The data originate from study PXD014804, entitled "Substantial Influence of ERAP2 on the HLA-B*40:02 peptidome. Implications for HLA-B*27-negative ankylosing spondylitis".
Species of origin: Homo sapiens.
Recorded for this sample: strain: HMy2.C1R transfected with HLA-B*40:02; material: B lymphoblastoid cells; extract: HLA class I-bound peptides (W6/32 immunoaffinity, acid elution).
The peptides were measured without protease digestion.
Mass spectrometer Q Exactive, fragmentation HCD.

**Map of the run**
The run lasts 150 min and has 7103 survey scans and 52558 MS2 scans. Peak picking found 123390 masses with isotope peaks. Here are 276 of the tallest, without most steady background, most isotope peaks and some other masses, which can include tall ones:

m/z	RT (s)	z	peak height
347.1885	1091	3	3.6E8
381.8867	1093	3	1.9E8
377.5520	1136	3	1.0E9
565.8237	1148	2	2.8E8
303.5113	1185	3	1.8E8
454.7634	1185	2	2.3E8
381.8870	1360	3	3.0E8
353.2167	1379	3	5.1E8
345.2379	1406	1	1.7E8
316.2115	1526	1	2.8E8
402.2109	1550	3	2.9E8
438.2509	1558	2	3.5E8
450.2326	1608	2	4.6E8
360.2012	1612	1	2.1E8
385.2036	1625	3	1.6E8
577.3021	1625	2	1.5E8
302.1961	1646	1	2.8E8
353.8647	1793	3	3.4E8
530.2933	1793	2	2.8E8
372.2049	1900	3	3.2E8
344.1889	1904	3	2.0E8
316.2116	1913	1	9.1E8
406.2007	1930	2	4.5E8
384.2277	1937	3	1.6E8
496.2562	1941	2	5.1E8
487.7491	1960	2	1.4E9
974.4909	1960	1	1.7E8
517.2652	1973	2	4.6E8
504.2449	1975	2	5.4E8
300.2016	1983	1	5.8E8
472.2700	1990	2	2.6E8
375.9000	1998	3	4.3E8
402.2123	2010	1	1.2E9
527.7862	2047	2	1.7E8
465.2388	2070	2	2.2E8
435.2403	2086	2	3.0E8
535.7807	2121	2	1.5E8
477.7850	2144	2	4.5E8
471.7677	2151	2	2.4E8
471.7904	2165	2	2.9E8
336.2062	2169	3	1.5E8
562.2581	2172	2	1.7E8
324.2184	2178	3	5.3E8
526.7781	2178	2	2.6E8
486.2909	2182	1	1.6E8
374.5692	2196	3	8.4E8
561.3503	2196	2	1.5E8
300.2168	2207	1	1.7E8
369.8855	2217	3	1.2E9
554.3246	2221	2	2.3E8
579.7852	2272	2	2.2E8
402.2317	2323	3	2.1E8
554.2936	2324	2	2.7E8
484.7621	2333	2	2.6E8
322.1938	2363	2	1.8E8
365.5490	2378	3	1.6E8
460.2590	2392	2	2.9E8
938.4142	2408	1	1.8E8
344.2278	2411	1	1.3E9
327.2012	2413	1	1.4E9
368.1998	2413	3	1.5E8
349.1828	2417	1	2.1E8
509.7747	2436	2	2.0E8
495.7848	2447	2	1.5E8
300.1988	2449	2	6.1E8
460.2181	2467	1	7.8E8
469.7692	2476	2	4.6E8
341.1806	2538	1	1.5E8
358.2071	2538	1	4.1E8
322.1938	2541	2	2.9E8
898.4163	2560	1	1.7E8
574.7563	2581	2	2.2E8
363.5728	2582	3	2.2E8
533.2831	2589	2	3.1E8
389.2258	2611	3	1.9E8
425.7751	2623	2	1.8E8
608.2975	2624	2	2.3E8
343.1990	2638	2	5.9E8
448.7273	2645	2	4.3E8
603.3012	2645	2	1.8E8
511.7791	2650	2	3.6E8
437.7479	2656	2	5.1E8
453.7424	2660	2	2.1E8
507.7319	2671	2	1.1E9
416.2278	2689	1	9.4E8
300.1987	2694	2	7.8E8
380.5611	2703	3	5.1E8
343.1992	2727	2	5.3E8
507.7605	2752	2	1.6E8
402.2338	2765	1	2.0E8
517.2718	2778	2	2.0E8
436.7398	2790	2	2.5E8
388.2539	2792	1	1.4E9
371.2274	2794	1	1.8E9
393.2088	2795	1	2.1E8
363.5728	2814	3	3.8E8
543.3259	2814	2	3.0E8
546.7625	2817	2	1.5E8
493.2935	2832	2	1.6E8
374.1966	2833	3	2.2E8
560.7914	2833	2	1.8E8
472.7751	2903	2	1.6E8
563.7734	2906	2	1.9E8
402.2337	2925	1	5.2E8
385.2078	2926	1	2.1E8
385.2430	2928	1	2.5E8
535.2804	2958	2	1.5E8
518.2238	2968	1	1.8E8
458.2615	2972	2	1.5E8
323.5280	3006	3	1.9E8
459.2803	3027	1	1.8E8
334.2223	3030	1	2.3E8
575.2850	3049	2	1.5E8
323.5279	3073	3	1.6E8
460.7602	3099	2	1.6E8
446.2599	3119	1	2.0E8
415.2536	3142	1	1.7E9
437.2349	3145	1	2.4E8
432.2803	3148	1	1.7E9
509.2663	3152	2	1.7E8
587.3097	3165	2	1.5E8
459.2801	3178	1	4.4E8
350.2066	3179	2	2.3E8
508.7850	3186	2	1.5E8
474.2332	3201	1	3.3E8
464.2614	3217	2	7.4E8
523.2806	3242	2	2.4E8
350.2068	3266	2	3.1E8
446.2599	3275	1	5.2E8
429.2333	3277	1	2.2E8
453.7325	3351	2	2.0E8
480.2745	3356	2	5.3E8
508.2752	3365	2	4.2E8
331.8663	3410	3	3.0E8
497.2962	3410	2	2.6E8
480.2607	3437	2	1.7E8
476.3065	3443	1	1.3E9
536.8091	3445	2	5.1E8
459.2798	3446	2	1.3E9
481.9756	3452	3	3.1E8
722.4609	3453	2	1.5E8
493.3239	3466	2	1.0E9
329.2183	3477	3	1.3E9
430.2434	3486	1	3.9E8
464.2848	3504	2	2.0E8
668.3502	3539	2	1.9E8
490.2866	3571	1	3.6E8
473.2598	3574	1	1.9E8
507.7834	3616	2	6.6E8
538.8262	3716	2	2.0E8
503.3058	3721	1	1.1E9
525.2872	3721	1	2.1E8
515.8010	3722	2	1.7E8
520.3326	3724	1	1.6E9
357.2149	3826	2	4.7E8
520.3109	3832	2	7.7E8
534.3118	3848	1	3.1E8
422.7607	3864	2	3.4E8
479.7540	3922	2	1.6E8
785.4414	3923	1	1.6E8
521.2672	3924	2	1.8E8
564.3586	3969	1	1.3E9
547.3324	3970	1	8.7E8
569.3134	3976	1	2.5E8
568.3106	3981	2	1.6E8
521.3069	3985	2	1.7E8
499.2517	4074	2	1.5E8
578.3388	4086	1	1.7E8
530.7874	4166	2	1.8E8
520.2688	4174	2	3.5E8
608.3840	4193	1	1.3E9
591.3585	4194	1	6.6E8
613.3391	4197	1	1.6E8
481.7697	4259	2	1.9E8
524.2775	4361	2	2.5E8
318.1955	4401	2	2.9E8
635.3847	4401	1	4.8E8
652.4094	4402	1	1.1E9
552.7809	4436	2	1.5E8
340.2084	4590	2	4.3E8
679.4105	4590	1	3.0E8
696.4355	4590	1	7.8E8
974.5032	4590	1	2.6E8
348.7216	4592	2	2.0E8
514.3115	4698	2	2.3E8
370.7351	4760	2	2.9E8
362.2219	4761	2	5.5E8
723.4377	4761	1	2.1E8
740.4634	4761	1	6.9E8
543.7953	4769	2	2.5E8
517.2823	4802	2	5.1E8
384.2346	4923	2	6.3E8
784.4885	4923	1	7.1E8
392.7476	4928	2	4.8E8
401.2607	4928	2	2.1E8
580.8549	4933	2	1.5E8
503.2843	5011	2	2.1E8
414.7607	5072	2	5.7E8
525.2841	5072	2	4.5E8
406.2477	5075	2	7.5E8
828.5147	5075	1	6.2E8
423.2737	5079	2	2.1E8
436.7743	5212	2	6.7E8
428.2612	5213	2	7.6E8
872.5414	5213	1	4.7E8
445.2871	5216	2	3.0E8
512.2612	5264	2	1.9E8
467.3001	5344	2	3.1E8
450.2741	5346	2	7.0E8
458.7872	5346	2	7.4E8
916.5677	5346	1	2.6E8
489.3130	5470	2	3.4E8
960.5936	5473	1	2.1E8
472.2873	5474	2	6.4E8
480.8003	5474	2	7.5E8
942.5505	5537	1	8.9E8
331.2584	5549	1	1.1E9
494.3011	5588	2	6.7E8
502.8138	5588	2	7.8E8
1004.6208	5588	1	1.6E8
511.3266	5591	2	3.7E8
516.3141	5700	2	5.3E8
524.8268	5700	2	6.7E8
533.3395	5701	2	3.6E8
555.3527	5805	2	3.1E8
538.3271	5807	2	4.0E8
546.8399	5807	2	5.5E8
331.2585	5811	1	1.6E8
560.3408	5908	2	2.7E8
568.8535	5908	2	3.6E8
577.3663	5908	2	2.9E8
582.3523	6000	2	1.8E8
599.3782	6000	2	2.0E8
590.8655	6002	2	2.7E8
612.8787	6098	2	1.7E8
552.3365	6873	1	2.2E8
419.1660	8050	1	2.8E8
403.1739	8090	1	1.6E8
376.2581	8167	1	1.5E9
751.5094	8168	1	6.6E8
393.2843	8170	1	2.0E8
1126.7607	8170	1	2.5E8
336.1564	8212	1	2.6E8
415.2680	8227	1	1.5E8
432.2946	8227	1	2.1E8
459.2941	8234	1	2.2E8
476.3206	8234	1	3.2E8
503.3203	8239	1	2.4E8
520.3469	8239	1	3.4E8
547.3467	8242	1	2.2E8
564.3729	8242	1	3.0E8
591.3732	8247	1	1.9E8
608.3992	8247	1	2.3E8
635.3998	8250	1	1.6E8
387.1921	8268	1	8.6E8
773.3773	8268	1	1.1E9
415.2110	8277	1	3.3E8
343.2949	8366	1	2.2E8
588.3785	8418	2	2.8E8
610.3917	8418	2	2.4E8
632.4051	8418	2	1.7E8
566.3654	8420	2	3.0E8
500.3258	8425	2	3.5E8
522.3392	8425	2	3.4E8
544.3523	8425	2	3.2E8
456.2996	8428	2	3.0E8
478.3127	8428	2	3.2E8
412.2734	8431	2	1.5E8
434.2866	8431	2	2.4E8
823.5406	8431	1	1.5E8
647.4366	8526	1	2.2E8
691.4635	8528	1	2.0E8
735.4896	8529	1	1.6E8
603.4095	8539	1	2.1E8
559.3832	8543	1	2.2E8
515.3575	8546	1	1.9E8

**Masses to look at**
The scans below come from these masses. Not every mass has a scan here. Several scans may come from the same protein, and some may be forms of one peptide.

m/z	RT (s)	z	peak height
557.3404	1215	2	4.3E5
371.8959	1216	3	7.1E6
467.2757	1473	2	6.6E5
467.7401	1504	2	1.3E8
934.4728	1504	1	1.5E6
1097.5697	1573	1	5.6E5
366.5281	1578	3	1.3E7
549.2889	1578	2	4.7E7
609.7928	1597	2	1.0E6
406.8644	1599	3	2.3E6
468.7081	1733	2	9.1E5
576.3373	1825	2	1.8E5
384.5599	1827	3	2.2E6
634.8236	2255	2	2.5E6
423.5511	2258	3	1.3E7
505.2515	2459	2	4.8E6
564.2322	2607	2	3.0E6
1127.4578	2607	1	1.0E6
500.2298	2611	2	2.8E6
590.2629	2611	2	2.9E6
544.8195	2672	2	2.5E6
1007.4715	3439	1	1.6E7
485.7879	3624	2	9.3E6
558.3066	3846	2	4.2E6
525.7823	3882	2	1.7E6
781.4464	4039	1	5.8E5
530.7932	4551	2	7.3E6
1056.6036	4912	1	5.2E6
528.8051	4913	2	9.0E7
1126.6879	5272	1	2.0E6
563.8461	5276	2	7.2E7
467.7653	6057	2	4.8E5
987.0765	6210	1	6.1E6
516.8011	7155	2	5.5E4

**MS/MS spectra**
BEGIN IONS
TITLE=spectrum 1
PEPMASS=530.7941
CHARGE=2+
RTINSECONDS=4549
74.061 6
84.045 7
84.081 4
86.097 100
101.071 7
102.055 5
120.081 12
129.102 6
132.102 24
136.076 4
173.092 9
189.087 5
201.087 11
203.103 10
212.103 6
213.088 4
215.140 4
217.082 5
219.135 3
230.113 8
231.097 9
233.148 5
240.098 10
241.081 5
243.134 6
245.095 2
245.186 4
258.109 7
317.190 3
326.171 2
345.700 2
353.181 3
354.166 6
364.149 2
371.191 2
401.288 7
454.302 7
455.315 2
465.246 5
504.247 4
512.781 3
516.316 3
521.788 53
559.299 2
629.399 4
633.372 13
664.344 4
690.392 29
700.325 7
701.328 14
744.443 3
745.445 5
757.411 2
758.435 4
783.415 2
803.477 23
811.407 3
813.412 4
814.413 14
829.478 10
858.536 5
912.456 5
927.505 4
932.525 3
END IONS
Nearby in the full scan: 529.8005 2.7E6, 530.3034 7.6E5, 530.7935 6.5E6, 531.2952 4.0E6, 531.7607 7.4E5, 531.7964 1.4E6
Fragment ions: 74.06 = imm T, 84.05 = imm E-H2O, 86.10 = imm L/I, 101.07 = a1, 102.06 = imm E, 120.08 = imm F, 132.10 = y1, 215.14 = y2-H2O, 230.11 = a2, 233.15 = y2, 240.10 = b2-H2O, 241.08 = b2-NH3, 243.13 = EL internal, 258.11 = b2, 317.19 = y5++, 345.70 = y6++, 353.18 = b3-H2O, 354.17 = b3-NH3, 371.19 = b3, 465.25 = b8++, 521.79 = parent-H2O++, 633.37 = y5, 664.34 = b6-NH3, 690.39 = y6, 803.48 = y7, 811.41 = b7-NH3, 912.46 = b8-NH3, 932.53 = y8
Top hit: QELGPRFTL
Chance of being right: 99%

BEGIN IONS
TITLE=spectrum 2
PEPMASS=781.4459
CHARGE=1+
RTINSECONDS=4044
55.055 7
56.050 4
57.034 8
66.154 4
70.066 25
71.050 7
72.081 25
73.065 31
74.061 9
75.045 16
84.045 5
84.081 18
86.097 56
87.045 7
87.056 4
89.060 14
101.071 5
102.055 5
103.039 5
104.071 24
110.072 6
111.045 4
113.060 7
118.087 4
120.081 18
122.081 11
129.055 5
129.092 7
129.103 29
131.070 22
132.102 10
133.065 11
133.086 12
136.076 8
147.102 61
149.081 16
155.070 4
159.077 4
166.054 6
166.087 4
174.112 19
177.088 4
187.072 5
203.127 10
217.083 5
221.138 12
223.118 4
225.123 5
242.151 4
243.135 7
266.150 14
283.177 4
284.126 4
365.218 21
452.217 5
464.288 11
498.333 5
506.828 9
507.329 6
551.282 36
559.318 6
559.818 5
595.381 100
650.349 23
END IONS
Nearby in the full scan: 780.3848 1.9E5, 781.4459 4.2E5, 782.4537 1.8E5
Fragment ions: 70.07 = imm P, 72.08 = imm V, 84.05 = imm E-H2O, 86.10 = imm L/I, 102.06 = imm E, 132.10 = y1, 159.08 = a2, 187.07 = b2, 266.15 = PPA internal, 284.13 = b3, 365.22 = PPAV internal, 452.22 = b5, 464.29 = PPAVV internal, 498.33 = y5, 551.28 = b6, 595.38 = y6, 650.35 = b7
Top hit: GEPPAVVL
Chance of being right: 98%

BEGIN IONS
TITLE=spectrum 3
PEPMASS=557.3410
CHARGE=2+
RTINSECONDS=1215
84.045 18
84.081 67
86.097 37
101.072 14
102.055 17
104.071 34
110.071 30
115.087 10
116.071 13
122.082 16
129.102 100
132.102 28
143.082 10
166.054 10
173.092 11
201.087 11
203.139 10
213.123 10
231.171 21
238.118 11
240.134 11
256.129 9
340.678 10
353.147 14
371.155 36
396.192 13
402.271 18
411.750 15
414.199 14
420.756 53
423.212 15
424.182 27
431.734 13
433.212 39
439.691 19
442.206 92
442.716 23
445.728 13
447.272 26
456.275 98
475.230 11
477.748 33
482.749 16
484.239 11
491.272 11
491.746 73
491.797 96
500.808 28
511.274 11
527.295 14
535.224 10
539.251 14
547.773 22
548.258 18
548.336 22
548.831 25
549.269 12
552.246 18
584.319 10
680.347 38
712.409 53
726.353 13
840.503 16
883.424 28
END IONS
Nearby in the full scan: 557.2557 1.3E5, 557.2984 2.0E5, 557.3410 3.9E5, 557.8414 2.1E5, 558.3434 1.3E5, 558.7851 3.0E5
Fragment ions: 84.05 = imm E-H2O, 84.08 = imm K-NH3, 86.10 = imm L/I, 101.07 = imm Q, 102.06 = imm E, 132.10 = y1, 203.14 = y2, 402.27 = y4, 411.75 = b7-H2O++, 420.76 = b7++, 447.27 = b8-H2O++, 456.28 = b8++, 491.80 = b9++, 527.30 = b4, 548.34 = parent-H2O++, 548.83 = parent-NH3++, 584.32 = b5, 712.41 = b6, 840.50 = b7
Top hit: REIQGKKAAL
Chance of being right: 99%

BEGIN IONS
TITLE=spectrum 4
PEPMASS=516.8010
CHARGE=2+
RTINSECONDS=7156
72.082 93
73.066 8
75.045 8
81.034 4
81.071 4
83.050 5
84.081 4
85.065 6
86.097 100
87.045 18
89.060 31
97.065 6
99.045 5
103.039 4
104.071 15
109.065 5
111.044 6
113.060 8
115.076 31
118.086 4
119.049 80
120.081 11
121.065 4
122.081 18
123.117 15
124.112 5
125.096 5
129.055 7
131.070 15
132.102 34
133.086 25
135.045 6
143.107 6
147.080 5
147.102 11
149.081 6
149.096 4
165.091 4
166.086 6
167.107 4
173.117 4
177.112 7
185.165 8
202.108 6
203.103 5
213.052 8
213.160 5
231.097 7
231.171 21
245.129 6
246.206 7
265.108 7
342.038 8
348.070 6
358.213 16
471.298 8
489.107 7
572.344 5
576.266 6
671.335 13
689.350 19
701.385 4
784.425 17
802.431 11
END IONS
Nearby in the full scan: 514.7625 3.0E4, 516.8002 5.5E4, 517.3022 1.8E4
Fragment ions: 72.08 = imm V, 86.10 = imm L/I, 120.08 = imm F, 132.10 = y1, 203.10 = a2, 213.16 = y2-H2O, 231.10 = b2, 231.17 = y2, 358.21 = PFL internal, 471.30 = PFLL internal, 576.27 = b5, 671.34 = b6-H2O, 689.35 = b6, 784.43 = b7-H2O, 802.43 = b7
Top hit: TETPFLLVL
Chance of being right: 98%

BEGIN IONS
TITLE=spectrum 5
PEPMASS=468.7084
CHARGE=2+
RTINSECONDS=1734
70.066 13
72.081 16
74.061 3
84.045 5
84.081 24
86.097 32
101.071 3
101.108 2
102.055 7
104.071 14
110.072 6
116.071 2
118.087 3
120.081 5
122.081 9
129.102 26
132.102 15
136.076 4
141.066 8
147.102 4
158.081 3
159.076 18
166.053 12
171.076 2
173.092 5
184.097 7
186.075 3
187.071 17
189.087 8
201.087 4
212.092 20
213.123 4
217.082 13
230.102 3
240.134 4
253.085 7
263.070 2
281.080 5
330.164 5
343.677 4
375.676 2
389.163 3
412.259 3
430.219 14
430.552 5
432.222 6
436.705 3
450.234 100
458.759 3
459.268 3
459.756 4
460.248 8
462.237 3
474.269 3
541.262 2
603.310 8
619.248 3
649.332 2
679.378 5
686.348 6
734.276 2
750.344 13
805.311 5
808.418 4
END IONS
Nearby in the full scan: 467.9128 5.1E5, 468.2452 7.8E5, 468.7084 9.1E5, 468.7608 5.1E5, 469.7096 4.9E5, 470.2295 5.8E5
Fragment ions: 84.05 = imm E-H2O, 86.10 = imm L/I, 102.06 = imm E, 132.10 = y1, 159.08 = a2, 187.07 = b2, 343.68 = y6-CH4SO++, 375.68 = y6++, 436.71 = parent-CH4SO++, 474.27 = y4, 603.31 = y5, 619.25 = b5, 686.35 = y6-CH4SO, 734.28 = b6, 750.34 = y6, 805.31 = b7
Top hit: GEM(+15.99)ERDAL
Chance of being right: 99%

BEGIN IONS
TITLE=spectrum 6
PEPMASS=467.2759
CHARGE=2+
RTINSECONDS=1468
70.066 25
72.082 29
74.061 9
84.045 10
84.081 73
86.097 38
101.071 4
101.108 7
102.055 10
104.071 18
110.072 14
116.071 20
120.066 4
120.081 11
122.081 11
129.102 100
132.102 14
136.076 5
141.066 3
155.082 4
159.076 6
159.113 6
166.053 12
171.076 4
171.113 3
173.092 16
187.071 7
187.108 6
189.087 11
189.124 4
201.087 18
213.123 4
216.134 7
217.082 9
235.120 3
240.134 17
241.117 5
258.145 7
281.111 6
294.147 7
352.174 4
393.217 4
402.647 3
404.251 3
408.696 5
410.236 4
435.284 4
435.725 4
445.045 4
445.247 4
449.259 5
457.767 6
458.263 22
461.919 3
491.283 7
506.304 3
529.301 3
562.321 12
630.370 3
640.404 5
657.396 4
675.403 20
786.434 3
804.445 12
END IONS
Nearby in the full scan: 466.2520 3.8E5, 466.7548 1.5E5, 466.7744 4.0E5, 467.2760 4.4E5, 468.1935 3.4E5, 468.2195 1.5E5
Fragment ions: 72.08 = imm V, 84.05 = imm E-H2O, 84.08 = imm K-NH3, 86.10 = imm L/I, 101.11 = a1, 102.06 = imm E, 166.05 = y1, 240.13 = b2-H2O, 241.12 = b2-NH3, 258.15 = b2, 294.15 = y2, 393.22 = y3, 410.24 = b4-H2O, 506.30 = y4, 640.40 = b6
Top hit: KEAVLVKM(+15.99)
Chance of being right: 99%

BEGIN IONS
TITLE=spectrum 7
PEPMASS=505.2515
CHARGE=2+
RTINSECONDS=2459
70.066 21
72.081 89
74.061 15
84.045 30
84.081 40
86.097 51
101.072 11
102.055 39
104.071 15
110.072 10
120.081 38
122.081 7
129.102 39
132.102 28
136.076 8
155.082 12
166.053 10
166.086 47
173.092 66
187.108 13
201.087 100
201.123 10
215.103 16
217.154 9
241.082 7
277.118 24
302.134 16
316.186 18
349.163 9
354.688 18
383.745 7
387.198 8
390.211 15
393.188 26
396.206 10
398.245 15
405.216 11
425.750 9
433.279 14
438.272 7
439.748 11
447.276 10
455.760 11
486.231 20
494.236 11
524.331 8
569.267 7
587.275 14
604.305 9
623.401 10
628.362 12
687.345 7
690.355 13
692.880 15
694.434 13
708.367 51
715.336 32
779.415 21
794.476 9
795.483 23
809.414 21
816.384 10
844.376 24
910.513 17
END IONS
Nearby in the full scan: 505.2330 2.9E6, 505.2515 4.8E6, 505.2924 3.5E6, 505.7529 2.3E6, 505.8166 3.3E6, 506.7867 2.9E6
Fragment ions: 70.07 = imm P, 74.06 = imm T, 84.05 = imm E-H2O, 86.10 = imm L/I, 102.06 = imm E, 110.07 = imm H, 132.10 = y1, 173.09 = a2, 201.09 = b2, 201.12 = y2-H2O, 302.13 = b3, 316.19 = y3, 354.69 = y7++, 393.19 = TPGH internal, 396.21 = y8-H2O++, 405.22 = y8++, 690.36 = y7-H2O, 708.37 = y7, 809.41 = y8
Top hit: AETPGHTPSL
Chance of being right: 90%
Probable co-eluting peptide: VDTAVRHVL, charge 2, m/z 505.29; its peaks: 215.10 = b2, 524.33 = y4, 623.40 = y5, 694.43 = y6, 779.42 = b7, 795.48 = y7, 910.51 = y8

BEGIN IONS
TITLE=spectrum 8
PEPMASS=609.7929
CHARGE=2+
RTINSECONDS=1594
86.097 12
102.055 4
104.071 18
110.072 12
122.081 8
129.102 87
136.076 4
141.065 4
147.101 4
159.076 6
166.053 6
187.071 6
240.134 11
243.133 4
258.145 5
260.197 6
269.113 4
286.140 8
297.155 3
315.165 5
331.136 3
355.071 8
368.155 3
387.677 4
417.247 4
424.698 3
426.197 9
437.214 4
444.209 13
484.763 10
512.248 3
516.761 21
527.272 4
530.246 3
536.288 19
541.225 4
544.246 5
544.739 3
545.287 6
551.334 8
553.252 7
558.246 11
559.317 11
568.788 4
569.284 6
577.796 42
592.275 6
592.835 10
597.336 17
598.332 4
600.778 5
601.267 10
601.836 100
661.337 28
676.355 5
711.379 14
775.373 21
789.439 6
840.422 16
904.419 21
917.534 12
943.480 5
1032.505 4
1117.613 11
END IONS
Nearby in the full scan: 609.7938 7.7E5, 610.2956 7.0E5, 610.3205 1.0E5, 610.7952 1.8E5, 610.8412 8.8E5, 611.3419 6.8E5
Fragment ions: 86.10 = imm L/I, 102.06 = imm E, 159.08 = a2, 187.07 = b2, 243.13 = y2-H2O, 297.16 = b3-H2O, 315.17 = b3, 417.25 = y3, 426.20 = b4-H2O, 444.21 = b4, 484.76 = y8-CH4SO++, 516.76 = y8++, 541.23 = b5-NH3, 544.25 = b9++, 558.25 = b5, 577.80 = parent-CH4SO++, 597.34 = y5-CH4SO, 600.78 = parent-H2O++, 661.34 = y5, 711.38 = y6-CH4SO, 775.37 = y6, 840.42 = y7-CH4SO, 904.42 = y7, 1032.51 = y8
Top hit: GEKENPM(+15.99)REL
Chance of being right: 99%

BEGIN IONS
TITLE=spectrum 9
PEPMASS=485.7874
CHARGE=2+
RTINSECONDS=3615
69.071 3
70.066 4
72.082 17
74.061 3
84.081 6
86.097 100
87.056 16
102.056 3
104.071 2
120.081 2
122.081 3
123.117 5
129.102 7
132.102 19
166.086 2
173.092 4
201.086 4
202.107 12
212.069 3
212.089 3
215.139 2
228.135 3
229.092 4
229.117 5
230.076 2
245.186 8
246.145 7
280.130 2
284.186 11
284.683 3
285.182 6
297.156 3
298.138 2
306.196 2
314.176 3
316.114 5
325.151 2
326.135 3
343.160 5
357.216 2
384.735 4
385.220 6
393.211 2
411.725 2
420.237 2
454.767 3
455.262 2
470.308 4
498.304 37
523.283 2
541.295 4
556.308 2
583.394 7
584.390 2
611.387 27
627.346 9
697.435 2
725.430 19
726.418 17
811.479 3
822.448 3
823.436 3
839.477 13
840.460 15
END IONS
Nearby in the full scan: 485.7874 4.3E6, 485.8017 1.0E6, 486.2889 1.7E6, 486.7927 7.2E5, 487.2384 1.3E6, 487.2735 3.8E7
Fragment ions: 72.08 = imm V, 86.10 = imm L/I, 87.06 = imm N, 102.06 = imm E, 132.10 = y1, 228.14 = y2-H2O, 229.09 = NN internal, 229.12 = y2-NH3, 246.15 = y2, 306.20 = b5++, 343.16 = y3-NH3, 385.22 = b3, 411.73 = b7-NH3++, 420.24 = b7++, 455.26 = y4-H2O, 470.31 = a4, 498.30 = b4, 583.39 = a5, 611.39 = b5, 697.44 = a6, 725.43 = b6, 811.48 = a7, 822.45 = b7-NH3, 839.48 = b7
Top hit: REVLINNI
Chance of being right: 98%

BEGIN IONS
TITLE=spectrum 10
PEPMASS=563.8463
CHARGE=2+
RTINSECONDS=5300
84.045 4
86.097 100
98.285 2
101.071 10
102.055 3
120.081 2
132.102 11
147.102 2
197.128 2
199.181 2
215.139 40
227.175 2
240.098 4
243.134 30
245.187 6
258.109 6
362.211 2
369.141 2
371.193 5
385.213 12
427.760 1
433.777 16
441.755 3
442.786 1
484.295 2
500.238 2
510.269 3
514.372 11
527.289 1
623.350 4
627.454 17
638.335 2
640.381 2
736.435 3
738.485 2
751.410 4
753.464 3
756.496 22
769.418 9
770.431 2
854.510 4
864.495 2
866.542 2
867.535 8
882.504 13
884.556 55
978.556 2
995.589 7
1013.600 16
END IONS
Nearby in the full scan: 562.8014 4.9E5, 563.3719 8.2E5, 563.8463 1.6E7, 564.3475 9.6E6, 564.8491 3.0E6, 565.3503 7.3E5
Fragment ions: 84.05 = imm E-H2O, 86.10 = imm L/I, 101.07 = imm Q, 102.06 = imm E, 132.10 = y1, 215.14 = a2, 227.18 = y2-H2O, 240.10 = EQ-H2O internal, 243.13 = b2, 245.19 = y2, 258.11 = EQ internal, 371.19 = b3, 385.21 = b6++, 433.78 = y7-H2O++, 441.76 = b7++, 442.79 = y7++, 500.24 = b4, 514.37 = y4, 627.45 = y5, 738.49 = y6-H2O, 751.41 = b6-H2O, 756.50 = y6, 769.42 = b6, 854.51 = a7, 864.50 = b7-H2O, 866.54 = y7-H2O, 867.54 = y7-NH3, 882.50 = b7, 884.56 = y7, 978.56 = b8-NH3, 995.59 = b8, 1013.60 = y8
Top hit: IEQEIRILL
Chance of being right: 99%

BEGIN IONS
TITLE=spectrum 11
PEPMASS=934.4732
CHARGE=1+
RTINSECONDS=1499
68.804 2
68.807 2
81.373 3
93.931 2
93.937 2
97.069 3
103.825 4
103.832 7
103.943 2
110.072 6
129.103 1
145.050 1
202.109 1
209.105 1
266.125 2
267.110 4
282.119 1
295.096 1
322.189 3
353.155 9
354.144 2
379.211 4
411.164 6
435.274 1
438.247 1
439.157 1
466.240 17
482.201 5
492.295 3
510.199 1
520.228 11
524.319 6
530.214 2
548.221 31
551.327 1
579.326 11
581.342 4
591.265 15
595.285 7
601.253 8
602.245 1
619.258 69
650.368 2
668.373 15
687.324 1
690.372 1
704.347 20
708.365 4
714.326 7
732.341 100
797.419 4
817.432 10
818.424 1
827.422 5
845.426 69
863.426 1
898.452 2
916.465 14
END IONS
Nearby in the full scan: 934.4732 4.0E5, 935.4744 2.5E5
Fragment ions: 110.07 = imm H, 209.11 = HA internal, 266.13 = GHA internal, 267.11 = b2, 282.12 = SGH internal, 322.19 = HAI internal, 353.16 = SGHA internal, 354.14 = b3, 379.21 = GHAI internal, 411.16 = b4, 435.27 = HAII internal, 520.23 = a5, 524.32 = y5, 530.21 = b5-H2O, 548.22 = b5, 581.34 = y6, 591.27 = a6, 601.25 = b6-H2O, 619.26 = b6, 650.37 = y7-H2O, 668.37 = y7, 704.35 = a7, 714.33 = b7-H2O, 732.34 = b7, 797.42 = y8, 817.43 = a8, 827.42 = b8-H2O, 845.43 = b8, 916.47 = parent-H2O
Top hit: HESGHAIIA
Chance of being right: 99%

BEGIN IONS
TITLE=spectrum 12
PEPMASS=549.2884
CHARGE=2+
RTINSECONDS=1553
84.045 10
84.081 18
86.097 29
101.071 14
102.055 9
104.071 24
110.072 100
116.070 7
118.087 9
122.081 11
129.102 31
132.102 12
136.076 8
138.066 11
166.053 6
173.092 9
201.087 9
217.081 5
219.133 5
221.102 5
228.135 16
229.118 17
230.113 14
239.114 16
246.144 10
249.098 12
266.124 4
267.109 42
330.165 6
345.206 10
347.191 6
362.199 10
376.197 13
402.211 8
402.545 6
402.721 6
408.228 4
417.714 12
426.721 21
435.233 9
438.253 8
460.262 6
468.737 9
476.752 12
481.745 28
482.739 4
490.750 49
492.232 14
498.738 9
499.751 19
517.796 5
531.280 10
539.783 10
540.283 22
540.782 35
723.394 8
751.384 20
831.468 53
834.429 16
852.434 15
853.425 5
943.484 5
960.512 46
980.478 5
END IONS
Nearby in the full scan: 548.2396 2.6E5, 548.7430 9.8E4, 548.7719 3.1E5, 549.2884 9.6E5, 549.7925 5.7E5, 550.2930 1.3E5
Fragment ions: 84.05 = imm E-H2O, 86.10 = imm L/I, 101.07 = imm Q, 102.06 = imm E, 110.07 = imm H, 118.09 = y1, 217.08 = ES internal, 228.14 = y2-H2O, 229.12 = y2-NH3, 230.11 = TQ internal, 239.11 = a2, 246.14 = y2, 249.10 = b2-H2O, 267.11 = b2, 330.17 = y3-NH3, 347.19 = y3, 376.20 = b6++, 417.71 = b7-H2O++, 426.72 = b7++, 481.75 = b8-H2O++, 490.75 = b8++, 492.23 = b4-H2O, 540.28 = parent-H2O++, 723.39 = a6, 751.38 = b6, 831.47 = y7, 834.43 = b7-H2O, 852.43 = b7, 943.48 = y8-NH3, 960.51 = y8
Top hit: HESRQITQV
Chance of being right: 99%

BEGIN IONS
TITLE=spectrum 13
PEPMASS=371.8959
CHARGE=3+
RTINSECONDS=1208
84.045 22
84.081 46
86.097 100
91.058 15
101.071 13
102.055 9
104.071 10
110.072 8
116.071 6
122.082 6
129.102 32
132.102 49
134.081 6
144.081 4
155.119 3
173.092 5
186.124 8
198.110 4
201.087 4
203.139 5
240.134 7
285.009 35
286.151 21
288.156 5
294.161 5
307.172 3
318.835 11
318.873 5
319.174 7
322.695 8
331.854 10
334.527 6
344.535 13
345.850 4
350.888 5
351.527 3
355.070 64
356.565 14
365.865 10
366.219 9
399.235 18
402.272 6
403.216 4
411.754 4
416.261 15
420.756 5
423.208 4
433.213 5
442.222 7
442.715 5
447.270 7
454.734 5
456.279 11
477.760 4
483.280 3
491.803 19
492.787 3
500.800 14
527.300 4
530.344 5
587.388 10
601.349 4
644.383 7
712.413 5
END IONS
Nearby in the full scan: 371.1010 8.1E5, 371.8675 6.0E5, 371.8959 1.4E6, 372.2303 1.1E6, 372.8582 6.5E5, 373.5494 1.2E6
The same neutral mass as scan 3, at another charge and at about the same time. Shared peaks include that scan's b4, b6, b7++, b8++, y1, y2 and y4.
Fragment ions: 84.05 = imm E-H2O, 84.08 = imm K-NH3, 86.10 = imm L/I, 101.07 = imm Q, 102.06 = imm E, 132.10 = y1, 203.14 = y2, 286.15 = b2, 366.22 = parent-NH3+++, 399.24 = b3, 402.27 = y4, 411.75 = b7-H2O++, 420.76 = b7++, 447.27 = b8-H2O++, 456.28 = b8++, 483.28 = b9-NH3++, 527.30 = b4, 587.39 = y6, 712.41 = b6
Top hit: REIQGKKAAL
Chance of being right: 99%

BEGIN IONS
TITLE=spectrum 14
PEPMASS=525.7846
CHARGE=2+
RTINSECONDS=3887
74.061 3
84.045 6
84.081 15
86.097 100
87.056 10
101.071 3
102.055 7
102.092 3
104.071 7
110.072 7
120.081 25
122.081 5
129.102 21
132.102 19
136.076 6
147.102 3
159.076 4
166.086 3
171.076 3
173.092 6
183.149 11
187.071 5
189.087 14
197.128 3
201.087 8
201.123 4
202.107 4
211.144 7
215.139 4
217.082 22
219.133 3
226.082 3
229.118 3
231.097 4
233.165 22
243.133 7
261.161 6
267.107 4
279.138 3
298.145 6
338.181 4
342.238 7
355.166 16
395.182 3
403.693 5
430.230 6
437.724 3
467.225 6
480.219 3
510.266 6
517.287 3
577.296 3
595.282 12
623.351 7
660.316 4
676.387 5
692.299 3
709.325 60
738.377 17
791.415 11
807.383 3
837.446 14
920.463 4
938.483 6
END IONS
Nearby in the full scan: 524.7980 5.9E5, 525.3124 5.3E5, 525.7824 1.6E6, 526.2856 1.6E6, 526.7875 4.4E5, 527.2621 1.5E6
Fragment ions: 84.05 = imm E-H2O, 86.10 = imm L/I, 87.06 = imm N, 101.07 = imm Q, 102.06 = imm E, 110.07 = imm H, 132.10 = y1, 183.15 = PL-CO internal, 189.09 = ES-CO internal, 201.12 = SL internal, 211.14 = PL internal, 217.08 = ES internal, 267.11 = b2, 298.15 = b5++, 342.24 = y3, 355.17 = b6++, 395.18 = b7-NH3++, 403.69 = b7++, 467.23 = b4, 595.28 = b5, 692.30 = b6-NH3, 709.33 = b6
Top hit: HESLQNPLL
Chance of being right: 90%

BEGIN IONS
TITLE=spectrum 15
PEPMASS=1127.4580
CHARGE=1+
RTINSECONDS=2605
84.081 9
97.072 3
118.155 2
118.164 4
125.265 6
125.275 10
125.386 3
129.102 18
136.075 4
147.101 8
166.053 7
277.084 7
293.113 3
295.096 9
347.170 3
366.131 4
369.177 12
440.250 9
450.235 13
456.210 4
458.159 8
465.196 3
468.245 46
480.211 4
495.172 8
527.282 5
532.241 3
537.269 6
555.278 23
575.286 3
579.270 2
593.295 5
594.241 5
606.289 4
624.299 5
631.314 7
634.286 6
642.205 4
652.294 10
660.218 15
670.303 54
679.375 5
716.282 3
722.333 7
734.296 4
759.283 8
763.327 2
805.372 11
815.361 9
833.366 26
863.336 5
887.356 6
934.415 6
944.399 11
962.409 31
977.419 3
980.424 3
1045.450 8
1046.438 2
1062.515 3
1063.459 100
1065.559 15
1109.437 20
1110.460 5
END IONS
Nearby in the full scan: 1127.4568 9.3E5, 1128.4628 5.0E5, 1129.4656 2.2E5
Fragment ions: 84.08 = imm K-NH3, 136.08 = imm Y, 166.05 = y1, 277.08 = y2-H2O, 293.11 = YE internal, 295.10 = y2, 366.13 = SDY internal, 369.18 = b3, 440.25 = a4, 450.24 = b4-H2O, 458.16 = y3, 465.20 = VSDY internal, 468.25 = b4, 495.17 = SDYE internal, 527.28 = a5, 537.27 = b5-H2O, 555.28 = b5, 642.21 = y5-H2O, 652.29 = b6-H2O, 660.22 = y5, 670.30 = b6, 759.28 = y6, 805.37 = a7, 815.36 = b7-H2O, 833.37 = b7, 934.42 = a8, 944.40 = b8-H2O, 962.41 = b8, 1063.46 = parent-CH4SO, 1109.44 = parent-H2O
Top hit: (-17.03)-QEKVSDYEM(+15.99)
Chance of being right: 99%

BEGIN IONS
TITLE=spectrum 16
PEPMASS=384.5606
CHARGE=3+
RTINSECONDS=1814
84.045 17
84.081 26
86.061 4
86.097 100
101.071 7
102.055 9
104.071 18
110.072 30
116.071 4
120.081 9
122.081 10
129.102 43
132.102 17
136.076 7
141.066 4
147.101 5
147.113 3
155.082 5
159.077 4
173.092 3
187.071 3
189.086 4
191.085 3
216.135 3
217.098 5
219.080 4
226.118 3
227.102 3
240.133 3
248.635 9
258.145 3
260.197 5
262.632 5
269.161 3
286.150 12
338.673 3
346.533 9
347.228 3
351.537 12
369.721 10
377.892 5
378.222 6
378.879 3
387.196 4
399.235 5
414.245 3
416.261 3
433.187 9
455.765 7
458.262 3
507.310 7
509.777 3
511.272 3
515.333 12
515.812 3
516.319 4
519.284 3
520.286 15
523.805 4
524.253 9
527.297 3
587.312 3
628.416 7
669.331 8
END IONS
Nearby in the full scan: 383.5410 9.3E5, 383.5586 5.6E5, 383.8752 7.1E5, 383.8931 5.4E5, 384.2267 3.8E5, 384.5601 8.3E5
Fragment ions: 84.05 = imm E-H2O, 86.10 = imm L/I, 101.07 = imm Q, 102.06 = imm E, 110.07 = imm H, 262.63 = b4++, 286.15 = b2, 378.88 = parent-NH3+++, 387.20 = b3, 515.33 = y4, 524.25 = b4, 628.42 = y5
Top hit: RETHILRQV
Chance of being right: 90%

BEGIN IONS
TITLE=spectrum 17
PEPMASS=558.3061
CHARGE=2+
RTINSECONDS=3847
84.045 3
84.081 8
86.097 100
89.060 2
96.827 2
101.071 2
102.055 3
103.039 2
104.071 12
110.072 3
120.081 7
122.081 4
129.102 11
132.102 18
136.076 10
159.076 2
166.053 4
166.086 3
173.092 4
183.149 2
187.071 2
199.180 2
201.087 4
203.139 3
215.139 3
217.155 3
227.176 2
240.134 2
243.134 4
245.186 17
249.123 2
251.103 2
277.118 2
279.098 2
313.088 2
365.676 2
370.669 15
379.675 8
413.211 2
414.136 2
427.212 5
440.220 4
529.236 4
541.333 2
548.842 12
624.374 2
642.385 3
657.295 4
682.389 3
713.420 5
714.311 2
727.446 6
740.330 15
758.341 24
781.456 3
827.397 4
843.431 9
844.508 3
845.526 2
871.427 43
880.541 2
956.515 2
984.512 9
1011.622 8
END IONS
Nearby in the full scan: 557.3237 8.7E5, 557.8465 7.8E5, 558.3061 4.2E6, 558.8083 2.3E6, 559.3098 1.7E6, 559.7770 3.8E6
Fragment ions: 84.05 = imm E-H2O, 86.10 = imm L/I, 101.07 = imm Q, 102.06 = imm E, 132.10 = y1, 215.14 = TL internal, 227.18 = y2-H2O, 245.19 = y2, 370.67 = b6-H2O++, 379.68 = b6++, 427.21 = b7-H2O++, 529.24 = b4, 657.30 = b5, 740.33 = b6-H2O, 758.34 = b6, 843.43 = a7, 871.43 = b7, 956.52 = a8, 984.51 = b8
Top hit: REQDQTLLL
Chance of being right: 90%

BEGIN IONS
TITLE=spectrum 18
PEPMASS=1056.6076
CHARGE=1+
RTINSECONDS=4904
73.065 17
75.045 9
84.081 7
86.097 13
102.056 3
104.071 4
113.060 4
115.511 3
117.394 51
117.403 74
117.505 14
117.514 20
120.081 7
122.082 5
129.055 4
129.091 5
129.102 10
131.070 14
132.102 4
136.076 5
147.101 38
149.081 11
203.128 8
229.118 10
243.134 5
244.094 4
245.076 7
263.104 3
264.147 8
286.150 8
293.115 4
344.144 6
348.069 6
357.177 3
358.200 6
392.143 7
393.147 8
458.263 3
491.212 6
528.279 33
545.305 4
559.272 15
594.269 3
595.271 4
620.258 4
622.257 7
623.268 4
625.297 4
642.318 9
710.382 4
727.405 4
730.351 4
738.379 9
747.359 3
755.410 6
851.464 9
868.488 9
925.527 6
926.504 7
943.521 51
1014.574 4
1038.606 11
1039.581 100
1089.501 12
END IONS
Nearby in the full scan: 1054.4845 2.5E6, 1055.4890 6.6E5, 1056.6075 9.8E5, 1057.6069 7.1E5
Fragment ions: 86.10 = imm L/I, 102.06 = imm E, 132.10 = y1, 286.15 = b2, 357.18 = LEN internal, 528.28 = b4, 625.30 = b5-NH3, 642.32 = b5, 727.41 = a6, 738.38 = b6-NH3, 755.41 = b6, 851.46 = b7-NH3, 868.49 = b7, 925.53 = b8, 1038.61 = parent-H2O, 1039.58 = parent-NH3
Top hit: RELENLIGI
Chance of being right: 95%

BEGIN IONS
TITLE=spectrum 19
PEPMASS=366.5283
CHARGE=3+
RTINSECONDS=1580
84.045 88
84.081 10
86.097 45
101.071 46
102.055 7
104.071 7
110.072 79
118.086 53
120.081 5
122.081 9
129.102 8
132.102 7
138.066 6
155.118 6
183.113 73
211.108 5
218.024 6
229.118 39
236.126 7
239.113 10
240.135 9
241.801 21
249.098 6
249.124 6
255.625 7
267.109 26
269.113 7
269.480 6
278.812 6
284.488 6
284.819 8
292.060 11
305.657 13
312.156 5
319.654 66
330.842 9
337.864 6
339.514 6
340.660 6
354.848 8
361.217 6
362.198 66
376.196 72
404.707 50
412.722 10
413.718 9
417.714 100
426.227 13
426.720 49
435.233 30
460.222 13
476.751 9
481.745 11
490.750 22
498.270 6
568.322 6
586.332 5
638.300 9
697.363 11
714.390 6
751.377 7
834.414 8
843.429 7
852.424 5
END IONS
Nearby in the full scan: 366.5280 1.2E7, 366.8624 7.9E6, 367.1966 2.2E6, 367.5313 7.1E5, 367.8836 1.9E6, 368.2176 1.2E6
Same neutral mass as scan 12, at another charge and at about the same time. The peaks in common include that scan's b2, b6, b6++, b7, b7++, b8++ and y1.
Fragment ions: 84.05 = imm E-H2O, 86.10 = imm L/I, 101.07 = imm Q, 102.06 = imm E, 110.07 = imm H, 118.09 = y1, 229.12 = y2-NH3, 239.11 = a2, 249.10 = b2-H2O, 255.63 = b4++, 267.11 = b2, 319.65 = b5++, 376.20 = b6++, 417.71 = b7-H2O++, 426.72 = b7++, 481.75 = b8-H2O++, 490.75 = b8++, 638.30 = b5, 751.38 = b6, 834.41 = b7-H2O, 852.42 = b7
Top hit: HESRQITQV
Chance of being right: 99%

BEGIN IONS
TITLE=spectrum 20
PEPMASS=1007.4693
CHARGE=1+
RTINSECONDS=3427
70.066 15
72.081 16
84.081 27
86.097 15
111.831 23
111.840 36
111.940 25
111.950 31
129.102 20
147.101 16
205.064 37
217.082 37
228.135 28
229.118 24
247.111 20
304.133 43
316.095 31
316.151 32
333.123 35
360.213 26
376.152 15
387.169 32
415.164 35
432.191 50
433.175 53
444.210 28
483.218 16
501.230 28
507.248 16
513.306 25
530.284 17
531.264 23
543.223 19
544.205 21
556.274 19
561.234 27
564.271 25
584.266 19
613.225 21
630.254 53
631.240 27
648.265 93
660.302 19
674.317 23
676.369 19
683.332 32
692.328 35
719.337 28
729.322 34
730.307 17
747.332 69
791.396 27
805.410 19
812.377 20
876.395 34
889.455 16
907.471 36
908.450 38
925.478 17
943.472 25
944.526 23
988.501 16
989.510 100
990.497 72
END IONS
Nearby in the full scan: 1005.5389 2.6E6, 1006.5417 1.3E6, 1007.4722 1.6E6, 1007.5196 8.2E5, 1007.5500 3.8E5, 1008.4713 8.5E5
Fragment ions: 72.08 = imm V, 86.10 = imm L/I, 217.08 = b2, 304.13 = GM(+15.99)V internal, 316.15 = b3, 333.12 = QGM(+15.99) internal, 360.21 = y3, 376.15 = M(+15.99)VE internal, 432.19 = VQGM(+15.99) internal, 433.18 = GM(+15.99)VE internal, 444.21 = b4, 483.22 = b5-H2O, 501.23 = b5, 507.25 = y4, 564.27 = y5, 584.27 = b6-CH4SO, 630.25 = b6-H2O, 631.24 = b6-NH3, 648.27 = b6, 674.32 = y6-H2O, 683.33 = b7-CH4SO, 692.33 = y6, 719.34 = a7, 729.32 = b7-H2O, 730.31 = b7-NH3, 747.33 = b7, 791.40 = y7, 812.38 = b8-CH4SO, 943.47 = parent-CH4SO
Top hit: SEVQGM(+15.99)VEL
Chance of being right: 99%

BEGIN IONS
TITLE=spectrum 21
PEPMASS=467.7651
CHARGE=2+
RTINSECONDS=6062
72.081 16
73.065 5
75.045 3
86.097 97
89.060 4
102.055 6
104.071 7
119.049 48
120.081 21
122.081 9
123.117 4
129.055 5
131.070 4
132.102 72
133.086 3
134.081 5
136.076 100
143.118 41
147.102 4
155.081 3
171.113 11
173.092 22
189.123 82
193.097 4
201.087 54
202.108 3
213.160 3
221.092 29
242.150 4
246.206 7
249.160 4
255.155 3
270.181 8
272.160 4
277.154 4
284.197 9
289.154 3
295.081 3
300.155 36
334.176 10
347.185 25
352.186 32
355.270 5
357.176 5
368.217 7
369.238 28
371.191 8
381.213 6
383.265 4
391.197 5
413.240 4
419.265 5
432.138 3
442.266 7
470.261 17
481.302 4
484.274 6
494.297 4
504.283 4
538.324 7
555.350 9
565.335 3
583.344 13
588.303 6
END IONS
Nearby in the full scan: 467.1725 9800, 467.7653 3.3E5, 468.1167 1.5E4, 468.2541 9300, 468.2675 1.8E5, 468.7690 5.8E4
Fragment ions: 72.08 = imm V, 86.10 = imm L/I, 102.06 = imm E, 132.10 = y1, 136.08 = imm Y, 171.11 = y2-H2O, 173.09 = a2, 189.12 = y2, 193.10 = YG-CO internal, 201.09 = b2, 213.16 = VL internal, 221.09 = YG internal, 249.16 = LY-CO internal, 270.18 = VLG internal, 272.16 = a3, 277.15 = LY internal, 284.20 = LGL internal, 300.16 = b3, 334.18 = y3-H2O, 352.19 = y3, 383.27 = VLGL internal, 391.20 = GLYG internal, 413.24 = b4, 442.27 = a5, 470.26 = b5, 555.35 = a6, 565.34 = b6-H2O, 583.34 = b6
Top hit: AEVLGLYGL
Chance of being right: 99%

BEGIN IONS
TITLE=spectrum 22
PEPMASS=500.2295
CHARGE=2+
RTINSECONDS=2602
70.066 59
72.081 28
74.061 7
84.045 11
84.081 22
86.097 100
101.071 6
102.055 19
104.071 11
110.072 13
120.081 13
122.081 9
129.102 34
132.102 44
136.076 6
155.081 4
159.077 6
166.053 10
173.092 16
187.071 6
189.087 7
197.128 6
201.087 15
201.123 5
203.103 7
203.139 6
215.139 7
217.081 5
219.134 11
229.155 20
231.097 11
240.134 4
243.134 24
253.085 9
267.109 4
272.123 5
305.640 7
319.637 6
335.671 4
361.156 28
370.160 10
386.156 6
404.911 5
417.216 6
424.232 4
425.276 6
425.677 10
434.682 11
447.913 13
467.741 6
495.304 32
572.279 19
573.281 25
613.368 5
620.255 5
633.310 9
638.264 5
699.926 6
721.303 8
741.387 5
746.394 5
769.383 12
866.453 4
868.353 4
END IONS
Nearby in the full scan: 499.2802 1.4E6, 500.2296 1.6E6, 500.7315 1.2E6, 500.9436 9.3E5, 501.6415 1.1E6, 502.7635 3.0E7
Fragment ions: 74.06 = imm T, 84.05 = imm E-H2O, 86.10 = imm L/I, 102.06 = imm E, 110.07 = imm H, 120.08 = imm F, 132.10 = y1, 243.13 = y2-H2O, 267.11 = b2, 319.64 = b5++, 361.16 = b6-H2O++, 370.16 = b6++, 386.16 = b3-H2O, 425.68 = b7-H2O++, 434.68 = b7++, 620.26 = b5-H2O, 638.26 = b5, 721.30 = b6-H2O, 868.35 = b7
Top hit: HEHSFTEL
Chance of being right: 90%

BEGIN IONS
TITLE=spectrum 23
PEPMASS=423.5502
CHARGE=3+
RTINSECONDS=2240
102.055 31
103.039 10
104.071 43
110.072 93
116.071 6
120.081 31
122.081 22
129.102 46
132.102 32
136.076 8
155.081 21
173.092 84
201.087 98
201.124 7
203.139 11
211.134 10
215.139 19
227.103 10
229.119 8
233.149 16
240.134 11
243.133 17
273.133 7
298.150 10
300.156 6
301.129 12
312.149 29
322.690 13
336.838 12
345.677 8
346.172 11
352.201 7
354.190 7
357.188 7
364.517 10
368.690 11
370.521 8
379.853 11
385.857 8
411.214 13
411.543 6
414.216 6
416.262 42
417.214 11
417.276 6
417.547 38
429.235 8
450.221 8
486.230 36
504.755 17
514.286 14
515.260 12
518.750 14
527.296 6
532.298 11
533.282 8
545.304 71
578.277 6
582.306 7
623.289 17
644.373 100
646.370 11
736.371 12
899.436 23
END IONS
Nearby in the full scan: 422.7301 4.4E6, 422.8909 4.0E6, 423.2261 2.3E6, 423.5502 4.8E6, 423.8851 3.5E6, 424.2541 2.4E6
Fragment ions: 102.06 = imm E, 110.07 = imm H, 132.10 = y1, 136.08 = imm Y, 215.14 = y2-H2O, 233.15 = y2, 312.15 = b5++, 352.20 = y3-H2O, 357.19 = b3, 368.69 = b6++, 414.22 = HLY internal, 417.55 = parent-H2O+++, 450.22 = b7++, 486.23 = b4, 515.26 = y4-H2O, 518.75 = b8++, 623.29 = b5, 736.37 = b6, 899.44 = b7
Top hit: REAEHLYHTL
Chance of being right: 99%

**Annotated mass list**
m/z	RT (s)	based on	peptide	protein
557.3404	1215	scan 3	REIQGKKAAL	SF3B1
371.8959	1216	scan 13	REIQGKKAAL	SF3B1
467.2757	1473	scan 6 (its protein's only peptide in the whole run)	KEAVLVKM(+15.99)	GMEB2 (rests on one peptide)
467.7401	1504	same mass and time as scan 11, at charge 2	HESGHAIIA	YME1L1
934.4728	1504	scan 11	HESGHAIIA	YME1L1
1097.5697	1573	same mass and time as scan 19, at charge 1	HESRQITQV	PPP6C (or a close relative)
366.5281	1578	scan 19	HESRQITQV	PPP6C (or a close relative)
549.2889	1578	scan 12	HESRQITQV	PPP6C (or a close relative)
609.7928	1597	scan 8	GEKENPM(+15.99)REL	RPL11
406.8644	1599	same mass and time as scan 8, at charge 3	GEKENPM(+15.99)REL	RPL11
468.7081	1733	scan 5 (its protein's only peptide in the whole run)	GEM(+15.99)ERDAL	POLR1B (rests on one peptide)
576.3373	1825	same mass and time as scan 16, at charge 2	RETHILRQV	PHKG2
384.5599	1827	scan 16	RETHILRQV	PHKG2
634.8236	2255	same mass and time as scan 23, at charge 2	REAEHLYHTL	CLASP1
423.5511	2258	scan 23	REAEHLYHTL	CLASP1
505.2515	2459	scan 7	AETPGHTPSL	SF3B1
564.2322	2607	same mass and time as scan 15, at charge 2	(-17.03)-QEKVSDYEM(+15.99)	PCNA
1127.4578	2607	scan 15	(-17.03)-QEKVSDYEM(+15.99)	PCNA
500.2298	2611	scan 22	HEHSFTEL	TLR9
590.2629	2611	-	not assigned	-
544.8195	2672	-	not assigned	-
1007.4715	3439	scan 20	SEVQGM(+15.99)VEL	UBA1
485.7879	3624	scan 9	REVLINNI	EIF2S1
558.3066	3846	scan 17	REQDQTLLL	CLASP1
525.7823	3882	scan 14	HESLQNPLL	ZNF106
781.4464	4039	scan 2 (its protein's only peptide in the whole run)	GEPPAVVL	RAVER2 (rests on one peptide)
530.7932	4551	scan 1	QELGPRFTL	RPF1
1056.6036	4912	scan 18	RELENLIGI	ITGB3BP
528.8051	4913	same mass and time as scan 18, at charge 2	RELENLIGI	ITGB3BP
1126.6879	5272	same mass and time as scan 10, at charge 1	IEQEIRILL	YME1L1
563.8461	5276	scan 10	IEQEIRILL	YME1L1
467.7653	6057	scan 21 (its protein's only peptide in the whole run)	AEVLGLYGL	ATP6V0C (rests on one peptide)
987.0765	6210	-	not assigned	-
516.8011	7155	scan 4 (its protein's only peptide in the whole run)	TETPFLLVL	STS (rests on one peptide)

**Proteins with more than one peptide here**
- Scans 3, 7 and 13: 2 peptides of Splicing factor 3B subunit 1 (SF3B1, O75533). These scans cover residues 16-25 and 221-230 of its 1304 residues.
- Scans 10 and 11: 2 peptides of ATP-dependent zinc metalloprotease YME1L1 (YME1L1, Q96TA2). These scans cover residues 599-607 and 717-725 of its 773 residues.
- Scans 17 and 23: 2 peptides of CLIP-associating protein 1 (CLASP1, Q7Z460). These scans cover residues 108-116 and 519-528 of its 1538 residues.